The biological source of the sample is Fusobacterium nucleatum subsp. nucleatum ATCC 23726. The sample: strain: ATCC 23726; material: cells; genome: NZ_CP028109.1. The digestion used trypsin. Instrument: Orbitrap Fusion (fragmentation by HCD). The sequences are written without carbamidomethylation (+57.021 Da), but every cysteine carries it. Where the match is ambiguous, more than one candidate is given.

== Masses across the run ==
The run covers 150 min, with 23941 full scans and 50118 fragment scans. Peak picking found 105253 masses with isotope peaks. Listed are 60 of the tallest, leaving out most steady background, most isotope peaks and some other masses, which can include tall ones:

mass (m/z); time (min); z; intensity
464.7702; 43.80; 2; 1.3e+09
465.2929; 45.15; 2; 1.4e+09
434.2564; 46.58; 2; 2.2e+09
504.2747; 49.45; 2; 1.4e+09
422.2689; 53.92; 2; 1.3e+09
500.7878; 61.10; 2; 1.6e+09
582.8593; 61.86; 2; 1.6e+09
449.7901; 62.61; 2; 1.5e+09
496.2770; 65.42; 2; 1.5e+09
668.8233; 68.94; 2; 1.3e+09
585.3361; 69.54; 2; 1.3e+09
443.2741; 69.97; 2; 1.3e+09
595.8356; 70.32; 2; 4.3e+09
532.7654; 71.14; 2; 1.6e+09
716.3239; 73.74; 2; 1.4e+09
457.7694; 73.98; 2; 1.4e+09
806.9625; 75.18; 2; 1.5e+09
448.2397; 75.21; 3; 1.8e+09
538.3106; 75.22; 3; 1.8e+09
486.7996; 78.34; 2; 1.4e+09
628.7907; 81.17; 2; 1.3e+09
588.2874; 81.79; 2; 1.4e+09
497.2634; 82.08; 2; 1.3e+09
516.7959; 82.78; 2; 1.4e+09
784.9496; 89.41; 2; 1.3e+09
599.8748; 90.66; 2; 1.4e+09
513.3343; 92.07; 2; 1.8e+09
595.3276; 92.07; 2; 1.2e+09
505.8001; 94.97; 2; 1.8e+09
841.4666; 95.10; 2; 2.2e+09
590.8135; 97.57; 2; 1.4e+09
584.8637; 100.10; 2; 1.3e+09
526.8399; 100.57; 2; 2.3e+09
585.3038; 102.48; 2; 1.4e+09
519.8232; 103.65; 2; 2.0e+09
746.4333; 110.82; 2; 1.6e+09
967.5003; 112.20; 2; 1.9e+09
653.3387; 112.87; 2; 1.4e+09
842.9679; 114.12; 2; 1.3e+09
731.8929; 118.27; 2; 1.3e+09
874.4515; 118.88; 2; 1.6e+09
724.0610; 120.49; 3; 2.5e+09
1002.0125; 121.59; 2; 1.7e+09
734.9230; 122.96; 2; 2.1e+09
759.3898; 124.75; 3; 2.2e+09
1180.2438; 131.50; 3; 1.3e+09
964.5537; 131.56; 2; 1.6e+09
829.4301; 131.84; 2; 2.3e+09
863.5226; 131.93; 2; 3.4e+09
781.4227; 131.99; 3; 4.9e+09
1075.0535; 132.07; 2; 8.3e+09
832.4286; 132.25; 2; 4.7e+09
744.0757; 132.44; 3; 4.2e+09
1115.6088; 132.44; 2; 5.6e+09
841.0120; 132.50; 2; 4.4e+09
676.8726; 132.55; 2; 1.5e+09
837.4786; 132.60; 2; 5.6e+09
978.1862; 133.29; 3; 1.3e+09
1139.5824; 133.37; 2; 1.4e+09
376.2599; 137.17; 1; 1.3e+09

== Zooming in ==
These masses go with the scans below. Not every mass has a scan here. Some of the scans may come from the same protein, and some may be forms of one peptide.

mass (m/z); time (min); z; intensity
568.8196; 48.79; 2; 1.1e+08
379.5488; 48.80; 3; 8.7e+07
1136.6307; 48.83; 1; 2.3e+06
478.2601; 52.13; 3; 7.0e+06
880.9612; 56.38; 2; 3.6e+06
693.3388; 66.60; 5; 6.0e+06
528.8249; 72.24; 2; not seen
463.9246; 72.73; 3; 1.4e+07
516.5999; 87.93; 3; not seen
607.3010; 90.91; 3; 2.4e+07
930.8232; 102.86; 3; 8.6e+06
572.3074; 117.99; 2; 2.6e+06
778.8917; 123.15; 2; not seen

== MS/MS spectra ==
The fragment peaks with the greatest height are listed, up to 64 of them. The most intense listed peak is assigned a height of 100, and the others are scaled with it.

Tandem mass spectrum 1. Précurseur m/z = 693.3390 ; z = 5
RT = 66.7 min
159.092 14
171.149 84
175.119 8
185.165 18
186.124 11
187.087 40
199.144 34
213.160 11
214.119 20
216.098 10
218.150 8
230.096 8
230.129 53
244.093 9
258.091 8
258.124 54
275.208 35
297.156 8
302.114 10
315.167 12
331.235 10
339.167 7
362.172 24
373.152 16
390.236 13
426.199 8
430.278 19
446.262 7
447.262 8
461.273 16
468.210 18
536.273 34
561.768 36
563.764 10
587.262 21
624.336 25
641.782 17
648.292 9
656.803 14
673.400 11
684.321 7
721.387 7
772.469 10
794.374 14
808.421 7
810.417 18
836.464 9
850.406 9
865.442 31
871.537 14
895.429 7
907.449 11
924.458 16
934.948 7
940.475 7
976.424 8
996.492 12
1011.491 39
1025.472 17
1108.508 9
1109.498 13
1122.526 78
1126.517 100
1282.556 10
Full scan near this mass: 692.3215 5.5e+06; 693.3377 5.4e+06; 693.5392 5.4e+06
Top candidate: unassigned
Several fragments fit a peptide of similar m/z: AWDSNWYADKK [z=2] - b(2) = 258.12 | y(2) = 275.21 | b(3) = 373.15 | y(3) = 390.24 | y(4) = 461.27 | y(5) = 624.34 | y(6) = 810.42 | y(7) = 924.46 | y(8) = 1011.49 | y(9) = 1126.52

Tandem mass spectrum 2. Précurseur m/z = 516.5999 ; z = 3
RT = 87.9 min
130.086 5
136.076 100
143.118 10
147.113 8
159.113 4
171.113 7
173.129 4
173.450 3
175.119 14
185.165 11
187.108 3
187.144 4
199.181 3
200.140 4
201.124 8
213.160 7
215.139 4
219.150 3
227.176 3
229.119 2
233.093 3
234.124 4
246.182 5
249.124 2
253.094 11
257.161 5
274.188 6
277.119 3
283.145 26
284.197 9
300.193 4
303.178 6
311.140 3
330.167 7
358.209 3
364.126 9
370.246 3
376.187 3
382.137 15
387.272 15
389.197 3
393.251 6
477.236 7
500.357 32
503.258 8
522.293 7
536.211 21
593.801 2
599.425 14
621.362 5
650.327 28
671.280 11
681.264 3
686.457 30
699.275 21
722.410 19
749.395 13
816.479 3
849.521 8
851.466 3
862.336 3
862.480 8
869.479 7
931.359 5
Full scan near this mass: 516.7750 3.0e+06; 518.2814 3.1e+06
Top candidate: HDEPGYYSVLLVR
How sure: high
Runners-up: none
Ions assigned: y(1) = 175.12 | y(2) = 274.19 | y(3) = 387.27 | y(4) = 500.36 | y(5) = 599.43 | y(6) = 686.46 | y(7) = 849.52 | b(2) = 253.09 | b(3) = 382.14 | b(5) = 536.21 | b(6) = 699.28 | b(7) = 862.34 | y(2)-NH3 = 257.16 | y(3)-NH3 = 370.25 | b(3)-H2O = 364.13 | b(6)-H2O = 681.26 | b(8)-H2O = 931.36 | a(6) = 671.28 | SV-CO internal = 159.11 | VL-CO internal = 185.17 | SV internal = 187.11 | LL-CO internal = 199.18 | VL internal = 213.16 | LL internal = 227.18 | SVL internal = 300.19 | imm(Y) = 136.08
Probably co-isolated: GILVFAEQR [z=2] - b(2) = 171.11 | b(3) = 284.20 | y(2) = 303.18 | y(4) = 503.26 | y(5) = 650.33 | y(6) = 749.40 | y(7) = 862.48

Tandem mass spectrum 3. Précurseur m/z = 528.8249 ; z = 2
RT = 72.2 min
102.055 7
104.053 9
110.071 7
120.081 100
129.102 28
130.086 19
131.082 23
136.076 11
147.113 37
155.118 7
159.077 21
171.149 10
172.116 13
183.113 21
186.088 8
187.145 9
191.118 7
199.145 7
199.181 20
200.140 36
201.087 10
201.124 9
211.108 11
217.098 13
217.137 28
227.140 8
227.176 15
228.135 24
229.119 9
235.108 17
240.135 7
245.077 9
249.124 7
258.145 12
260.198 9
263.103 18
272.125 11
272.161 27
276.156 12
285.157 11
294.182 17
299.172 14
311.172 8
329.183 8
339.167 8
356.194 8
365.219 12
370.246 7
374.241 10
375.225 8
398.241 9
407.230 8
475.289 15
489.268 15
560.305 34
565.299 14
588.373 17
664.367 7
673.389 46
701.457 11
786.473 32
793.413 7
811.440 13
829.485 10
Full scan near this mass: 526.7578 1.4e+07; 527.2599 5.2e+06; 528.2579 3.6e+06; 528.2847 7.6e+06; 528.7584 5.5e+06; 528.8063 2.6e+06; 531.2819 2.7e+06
Top candidate: LNQLLNTIK
How sure: high
Runners-up: none
Ions assigned: y(1) = 147.11 | y(2) = 260.20 | y(4) = 475.29 | y(5) = 588.37 | y(6) = 701.46 | b(2) = 228.14 | b(3) = 356.19 | y(1)-H2O = 129.10 | y(1)-NH3 = 130.09 | b(2)-NH3 = 211.11 | b(3)-NH3 = 339.17 | a(2) = 200.14

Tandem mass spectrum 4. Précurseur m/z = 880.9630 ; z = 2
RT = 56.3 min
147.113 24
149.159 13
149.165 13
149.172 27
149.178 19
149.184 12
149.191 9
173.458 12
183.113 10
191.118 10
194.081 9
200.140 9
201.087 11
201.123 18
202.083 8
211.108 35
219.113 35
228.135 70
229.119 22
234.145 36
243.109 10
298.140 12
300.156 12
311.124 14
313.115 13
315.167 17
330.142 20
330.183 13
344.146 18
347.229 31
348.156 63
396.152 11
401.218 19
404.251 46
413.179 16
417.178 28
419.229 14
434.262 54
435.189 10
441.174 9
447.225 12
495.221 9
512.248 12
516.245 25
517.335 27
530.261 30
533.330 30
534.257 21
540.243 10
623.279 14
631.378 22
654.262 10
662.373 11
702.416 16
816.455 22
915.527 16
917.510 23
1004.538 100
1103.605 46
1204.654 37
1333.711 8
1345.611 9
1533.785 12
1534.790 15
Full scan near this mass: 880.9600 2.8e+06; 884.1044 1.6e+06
Top candidate: VQSNQTVSTNANIGSIK
How sure: high
Runners-up: none
Ions assigned: y(1) = 147.11 | y(3) = 347.23 | y(4) = 404.25 | y(5) = 517.34 | y(6) = 631.38 | y(7) = 702.42 | y(8) = 816.46 | y(9) = 917.51 | y(10) = 1004.54 | y(11) = 1103.61 | y(12) = 1204.65 | y(15) = 1533.79 | b(2) = 228.14 | b(3) = 315.17 | b(2)-NH3 = 211.11 | b(3)-NH3 = 298.14 | b(5)-NH3 = 540.24 | a(2) = 200.14 | TV-H2O internal = 183.11 | TV internal = 201.12 | SN internal = 202.08 | NQ internal = 243.11 | QSN internal = 330.14 | y(15) 13C = 1534.79

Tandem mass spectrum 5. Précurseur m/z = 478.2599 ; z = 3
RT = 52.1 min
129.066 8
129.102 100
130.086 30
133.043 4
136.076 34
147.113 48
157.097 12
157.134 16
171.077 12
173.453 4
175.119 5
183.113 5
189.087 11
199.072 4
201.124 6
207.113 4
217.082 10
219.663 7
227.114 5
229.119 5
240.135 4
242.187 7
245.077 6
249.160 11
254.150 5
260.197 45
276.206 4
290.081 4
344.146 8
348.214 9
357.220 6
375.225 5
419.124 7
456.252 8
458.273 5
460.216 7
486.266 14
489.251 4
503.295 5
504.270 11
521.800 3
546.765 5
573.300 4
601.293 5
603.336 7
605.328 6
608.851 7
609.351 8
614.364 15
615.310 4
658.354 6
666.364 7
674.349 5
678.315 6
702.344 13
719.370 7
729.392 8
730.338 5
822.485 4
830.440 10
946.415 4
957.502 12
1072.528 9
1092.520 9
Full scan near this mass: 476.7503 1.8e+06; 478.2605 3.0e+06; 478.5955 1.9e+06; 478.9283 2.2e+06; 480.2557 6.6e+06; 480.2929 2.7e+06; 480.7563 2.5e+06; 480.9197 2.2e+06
Top candidate: TDSRIEKVEDLK
How sure: high
Runners-up: none
Ions assigned: y(1) = 147.11 | y(2) = 260.20 | y(3) = 375.23 | y(4) = 504.27 | y(5) = 603.34 | y(10)(2+) = 608.85 | y(11)(2+) = 666.36 | b(2) = 217.08 | b(4) = 460.22 | b(5) = 573.30 | b(6) = 702.34 | b(7) = 830.44 | y(1)-H2O = 129.10 | y(1)-NH3 = 130.09 | y(2)-H2O = 242.19 | b(2)-H2O = 199.07 | b(8)-H2O(2+) = 456.25 | a(2) = 189.09 | a(6) = 674.35 | VED internal = 344.15 | SRIE internal = 486.27 | y(10)(2+) 13C = 609.35

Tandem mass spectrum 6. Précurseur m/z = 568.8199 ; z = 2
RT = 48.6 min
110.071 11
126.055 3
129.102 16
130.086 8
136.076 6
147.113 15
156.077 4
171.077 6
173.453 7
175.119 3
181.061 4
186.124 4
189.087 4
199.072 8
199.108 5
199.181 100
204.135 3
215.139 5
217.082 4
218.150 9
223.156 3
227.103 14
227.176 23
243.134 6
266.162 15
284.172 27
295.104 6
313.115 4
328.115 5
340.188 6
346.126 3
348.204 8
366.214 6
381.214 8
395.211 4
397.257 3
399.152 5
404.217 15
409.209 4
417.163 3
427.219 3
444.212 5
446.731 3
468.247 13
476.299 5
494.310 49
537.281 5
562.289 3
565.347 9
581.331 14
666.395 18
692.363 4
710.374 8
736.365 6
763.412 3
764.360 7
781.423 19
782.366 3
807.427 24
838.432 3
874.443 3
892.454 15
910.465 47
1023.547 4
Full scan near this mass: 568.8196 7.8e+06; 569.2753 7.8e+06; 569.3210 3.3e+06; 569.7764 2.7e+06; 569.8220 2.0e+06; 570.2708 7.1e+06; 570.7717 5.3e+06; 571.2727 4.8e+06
Top candidate: LIEDTAPLHK
How sure: high
Runners-up: none
Ions assigned: y(1) = 147.11 | y(2) = 284.17 | y(3) = 397.26 | y(4) = 494.31 | y(5) = 565.35 | y(6) = 666.40 | y(7) = 781.42 | y(8) = 910.47 | y(9) = 1023.55 | b(2) = 227.18 | y(1)-H2O = 129.10 | y(1)-NH3 = 130.09 | y(2)-H2O = 266.16 | y(4)-H2O = 476.30 | y(7)-H2O = 763.41 | y(8)-H2O = 892.45 | y(8)-H2O(2+) = 446.73 | a(2) = 199.18 | IE-CO internal = 215.14 | IE internal = 243.13 | EDT-H2O internal = 328.12 | EDT internal = 346.13 | PLH internal = 348.20 | EDTA internal = 417.16 | imm(H) = 110.07
Probably co-isolated: ESNPELSYAK [z=2] - b(2) = 217.08 | y(2) = 218.15 | y(3) = 381.21 | y(4) = 468.25 | y(5) = 581.33 | y(6) = 710.37 | y(7) = 807.43

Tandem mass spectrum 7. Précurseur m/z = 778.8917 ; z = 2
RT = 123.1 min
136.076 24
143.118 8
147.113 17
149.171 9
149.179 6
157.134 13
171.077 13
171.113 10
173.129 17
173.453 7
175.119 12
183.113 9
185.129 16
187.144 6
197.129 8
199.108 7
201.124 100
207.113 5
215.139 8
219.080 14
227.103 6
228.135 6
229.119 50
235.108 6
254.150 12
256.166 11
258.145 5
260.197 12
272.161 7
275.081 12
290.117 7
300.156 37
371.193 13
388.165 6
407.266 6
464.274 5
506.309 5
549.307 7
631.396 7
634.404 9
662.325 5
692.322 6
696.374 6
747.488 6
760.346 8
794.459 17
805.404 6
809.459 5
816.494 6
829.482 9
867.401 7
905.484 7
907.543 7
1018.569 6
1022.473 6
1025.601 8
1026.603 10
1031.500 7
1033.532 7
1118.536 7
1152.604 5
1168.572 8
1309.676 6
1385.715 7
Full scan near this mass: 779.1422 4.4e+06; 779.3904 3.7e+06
Top candidate: no reliable match

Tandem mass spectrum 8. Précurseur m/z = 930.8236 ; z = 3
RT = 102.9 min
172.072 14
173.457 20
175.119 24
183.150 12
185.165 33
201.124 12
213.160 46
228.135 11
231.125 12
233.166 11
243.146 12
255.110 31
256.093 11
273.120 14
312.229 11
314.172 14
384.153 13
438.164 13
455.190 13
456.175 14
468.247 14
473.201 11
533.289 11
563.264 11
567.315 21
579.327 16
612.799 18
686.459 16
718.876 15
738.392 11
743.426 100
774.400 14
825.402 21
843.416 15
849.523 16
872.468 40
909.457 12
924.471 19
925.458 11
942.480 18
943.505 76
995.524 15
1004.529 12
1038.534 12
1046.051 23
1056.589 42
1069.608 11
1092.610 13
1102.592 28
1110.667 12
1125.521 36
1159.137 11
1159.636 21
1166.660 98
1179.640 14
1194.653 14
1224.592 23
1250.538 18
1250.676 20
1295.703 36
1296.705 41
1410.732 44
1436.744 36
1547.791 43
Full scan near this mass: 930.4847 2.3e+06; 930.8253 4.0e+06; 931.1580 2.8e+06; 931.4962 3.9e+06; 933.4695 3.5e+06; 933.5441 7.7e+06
Top candidate: NGTEALLTSINKHDEPGYYSVLLVR picked at isotope +1
How sure: high
Runners-up: none
Ions assigned: y(1) = 175.12 | y(6) = 686.46 | y(7) = 849.52 | y(9) = 1069.61 | y(10) = 1166.66 | y(11) = 1295.70 | y(12) = 1410.73 | y(13) = 1547.79 | y(13)(2+) = 774.40 | y(17)(2+) = 995.52 | y(18)(2+) = 1046.05 | y(19)(2+) = 1102.59 | y(20)(2+) = 1159.14 | y(21)(2+) = 1194.65 | b(2) = 172.07 | b(3) = 273.12 | b(5) = 473.20 | y(16)-NH3(2+) = 943.51 | b(3)-H2O = 255.11 | b(3)-NH3 = 256.09 | b(4)-H2O = 384.15 | b(5)-H2O = 455.19 | b(5)-NH3 = 456.18 | VL-CO internal = 185.17 | SI internal = 201.12 | VL internal = 213.16 | IN internal = 228.14 | NK internal = 243.15 | EAL internal = 314.17 | y(20)(2+) 13C = 1159.64 | y(11) 13C = 1296.71

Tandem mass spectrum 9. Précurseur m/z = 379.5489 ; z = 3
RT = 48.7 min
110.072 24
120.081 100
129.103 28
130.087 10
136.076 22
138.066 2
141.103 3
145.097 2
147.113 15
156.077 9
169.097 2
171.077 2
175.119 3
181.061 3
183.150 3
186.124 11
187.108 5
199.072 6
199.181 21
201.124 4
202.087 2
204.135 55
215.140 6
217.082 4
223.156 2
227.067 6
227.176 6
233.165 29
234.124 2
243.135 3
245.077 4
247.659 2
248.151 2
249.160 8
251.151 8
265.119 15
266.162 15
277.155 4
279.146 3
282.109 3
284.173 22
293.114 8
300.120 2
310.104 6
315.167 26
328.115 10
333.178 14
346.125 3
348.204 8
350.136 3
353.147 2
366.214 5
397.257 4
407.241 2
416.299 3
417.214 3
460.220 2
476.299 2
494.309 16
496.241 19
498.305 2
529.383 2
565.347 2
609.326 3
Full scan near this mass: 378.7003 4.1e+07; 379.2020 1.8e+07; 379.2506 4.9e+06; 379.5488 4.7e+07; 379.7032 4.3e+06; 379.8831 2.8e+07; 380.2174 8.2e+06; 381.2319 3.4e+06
Same neutral mass as scan 6, in a different charge state and at about the same time. Shared peaks include scan 6's b(2), y(1), y(2), y(3), y(4) and y(5).
Top candidate: LIEDTAPLHK
How sure: high
Runners-up: none
Ions assigned: y(1) = 147.11 | y(2) = 284.17 | y(3) = 397.26 | y(4) = 494.31 | y(4)(2+) = 247.66 | y(5) = 565.35 | b(2) = 227.18 | y(1)-H2O = 129.10 | y(1)-NH3 = 130.09 | y(2)-H2O = 266.16 | y(4)-H2O = 476.30 | a(2) = 199.18 | imm(H) = 110.07

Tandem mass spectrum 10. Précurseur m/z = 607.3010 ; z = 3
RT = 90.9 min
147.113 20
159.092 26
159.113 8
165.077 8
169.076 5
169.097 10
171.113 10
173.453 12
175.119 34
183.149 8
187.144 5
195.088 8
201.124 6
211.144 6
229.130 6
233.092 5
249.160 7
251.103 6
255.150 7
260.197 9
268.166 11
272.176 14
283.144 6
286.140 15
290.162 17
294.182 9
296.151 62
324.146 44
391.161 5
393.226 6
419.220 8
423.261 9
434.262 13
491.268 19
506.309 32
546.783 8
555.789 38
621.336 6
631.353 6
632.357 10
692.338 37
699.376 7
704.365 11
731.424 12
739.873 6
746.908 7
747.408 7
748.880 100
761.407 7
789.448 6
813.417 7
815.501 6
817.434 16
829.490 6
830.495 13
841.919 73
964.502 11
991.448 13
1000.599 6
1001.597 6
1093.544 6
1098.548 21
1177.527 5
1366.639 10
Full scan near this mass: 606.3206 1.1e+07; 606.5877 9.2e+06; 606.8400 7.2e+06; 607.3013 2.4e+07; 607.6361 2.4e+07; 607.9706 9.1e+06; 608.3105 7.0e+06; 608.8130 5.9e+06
Top candidate: HWLGTDEFGRDIFAR
How sure: high
Runners-up: none
Ions assigned: y(1) = 175.12 | y(3) = 393.23 | y(4) = 506.31 | y(5) = 621.34 | y(8)(2+) = 491.27 | y(9)(2+) = 555.79 | y(12)(2+) = 692.34 | y(13)(2+) = 748.88 | y(14)(2+) = 841.92 | b(2) = 324.15 | y(2)-NH3 = 229.13 | y(7)-NH3 = 817.43 | y(8)-NH3 = 964.50 | y(9)-NH3 = 1093.54 | y(9)-H2O(2+) = 546.78 | y(12)-NH3 = 1366.64 | y(13)-H2O(2+) = 739.87 | b(3)-H2O = 419.22 | a(2) = 296.15 | imm(W) = 159.09
Probably co-isolated: IGDLNFEYIK [z=2] - y(1) = 147.11 | b(2) = 171.11 | y(2) = 260.20 | b(3) = 286.14 | y(3) = 423.26 | y(5) = 699.38 | y(6) = 813.42 | y(9) = 1098.55

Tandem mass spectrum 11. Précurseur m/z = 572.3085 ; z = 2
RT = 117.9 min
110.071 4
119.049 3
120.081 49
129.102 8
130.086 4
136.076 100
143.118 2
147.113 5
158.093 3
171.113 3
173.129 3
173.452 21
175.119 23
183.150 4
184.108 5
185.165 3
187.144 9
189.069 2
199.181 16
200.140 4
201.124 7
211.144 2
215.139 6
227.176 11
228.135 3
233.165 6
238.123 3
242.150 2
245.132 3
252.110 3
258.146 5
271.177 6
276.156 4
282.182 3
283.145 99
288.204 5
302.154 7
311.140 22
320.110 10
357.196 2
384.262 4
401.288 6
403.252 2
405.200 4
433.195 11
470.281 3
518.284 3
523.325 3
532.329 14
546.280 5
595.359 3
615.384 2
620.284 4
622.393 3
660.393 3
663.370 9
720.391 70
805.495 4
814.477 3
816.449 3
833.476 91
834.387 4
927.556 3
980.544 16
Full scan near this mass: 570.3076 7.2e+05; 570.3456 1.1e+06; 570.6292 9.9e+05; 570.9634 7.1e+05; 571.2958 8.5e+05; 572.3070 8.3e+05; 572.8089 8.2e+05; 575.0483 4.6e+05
Top candidate: YFLGMMLIR
How sure: high
Runners-up: none
Ions assigned: y(1) = 175.12 | y(2) = 288.20 | y(3) = 401.29 | y(4) = 532.33 | y(5) = 663.37 | y(6) = 720.39 | y(7) = 833.48 | y(8) = 980.54 | b(2) = 311.14 | y(1)-NH3 = 158.09 | y(2)-NH3 = 271.18 | y(3)-NH3 = 384.26 | y(7)-NH3 = 816.45 | a(2) = 283.15 | LG-CO internal = 143.12 | LG internal = 171.11 | GM internal = 189.07 | LI-CO internal = 199.18 | LI internal = 227.18 | ML internal = 245.13 | LGM internal = 302.15 | GMM internal = 320.11 | LGMM internal = 433.20 | imm(F) = 120.08 | imm(Y) = 136.08

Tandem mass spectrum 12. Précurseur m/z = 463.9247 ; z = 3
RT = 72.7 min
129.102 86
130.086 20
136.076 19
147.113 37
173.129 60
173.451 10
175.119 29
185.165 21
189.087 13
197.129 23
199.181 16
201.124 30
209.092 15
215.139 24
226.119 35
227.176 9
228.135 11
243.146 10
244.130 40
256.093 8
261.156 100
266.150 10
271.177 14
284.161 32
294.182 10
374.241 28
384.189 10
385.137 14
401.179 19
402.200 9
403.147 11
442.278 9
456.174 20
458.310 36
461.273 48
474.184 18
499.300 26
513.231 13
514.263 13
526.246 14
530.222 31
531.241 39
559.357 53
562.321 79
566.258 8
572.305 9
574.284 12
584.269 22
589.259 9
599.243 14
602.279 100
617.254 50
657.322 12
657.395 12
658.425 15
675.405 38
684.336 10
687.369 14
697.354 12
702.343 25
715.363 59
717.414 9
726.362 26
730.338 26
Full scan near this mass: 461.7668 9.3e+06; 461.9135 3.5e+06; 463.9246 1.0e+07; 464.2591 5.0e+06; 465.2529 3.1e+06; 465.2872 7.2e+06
Top candidate: KN[+0.9840]GTEALLTSINK
How sure: low
Runners-up: none
Ions assigned: y(1) = 147.11 | y(2) = 261.16 | y(3) = 374.24 | y(4) = 461.27 | y(5) = 562.32 | y(6) = 675.41 | b(2) = 244.13 | b(4) = 402.20 | b(5) = 531.24 | b(6) = 602.28 | b(7) = 715.36 | y(1)-H2O = 129.10 | y(1)-NH3 = 130.09 | y(2)-H2O = 243.15 | y(6)-H2O = 657.40 | b(2)-H2O = 226.12 | b(4)-H2O = 384.19 | b(5)-H2O = 513.23 | b(6)-H2O = 584.27 | b(7)-H2O = 697.35 | a(6) = 574.28 | a(7) = 687.37 | SI-CO internal = 173.13 | TS internal = 189.09 | LT-H2O internal = 197.13 | LL-CO internal = 199.18 | SI internal = 201.12 | LT internal = 215.14 | LL internal = 227.18 | IN internal = 228.14 | N[+0.9840]GTE internal = 403.15

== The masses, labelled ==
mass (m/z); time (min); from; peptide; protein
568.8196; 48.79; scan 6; LIEDTAPLHK; phnD
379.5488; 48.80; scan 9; LIEDTAPLHK; phnD
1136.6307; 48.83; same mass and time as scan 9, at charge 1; LIEDTAPLHK; phnD
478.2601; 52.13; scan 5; TDSRIEKVEDLK; phnD
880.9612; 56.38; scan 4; VQSNQTVSTNANIGSIK; Transcriptional regulator, IclR family, C-terminal domain protein (D5RB62)
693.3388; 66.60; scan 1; unknown; -
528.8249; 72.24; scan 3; LNQLLNTIK; Transcriptional regulator, IclR family, C-terminal domain protein (D5RB62)
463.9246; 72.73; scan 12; KN[+0.9840]GTEALLTSINK (uncertain); phnD, if the peptide is right
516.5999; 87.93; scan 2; HDEPGYYSVLLVR; phnD
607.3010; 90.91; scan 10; HWLGTDEFGRDIFAR; dppC3
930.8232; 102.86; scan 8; NGTEALLTSINKHDEPGYYSVLLVR picked at isotope +1; phnD
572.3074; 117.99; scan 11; YFLGMMLIR; Transcriptional regulator, IclR family, C-terminal domain protein (D5RB62)
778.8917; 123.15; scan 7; unknown; -

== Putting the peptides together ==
- Scans 2, 5, 6, 8 and 9: 4 peptides of Phosphate/phosphite/phosphonate ABC transporter, periplasmic binding protein (phnD, D5RCG2). These scans cover residues 42-51 and 98-134 of its 291 residues. Scan 12 may belong here too.
- Scans 3, 4 and 11: 3 peptides of Transcriptional regulator, IclR family, C-terminal domain protein (HMPREF0397_0447, D5RB62). These scans cover residues 67-75, 121-137 and 157-165 of its 253 residues.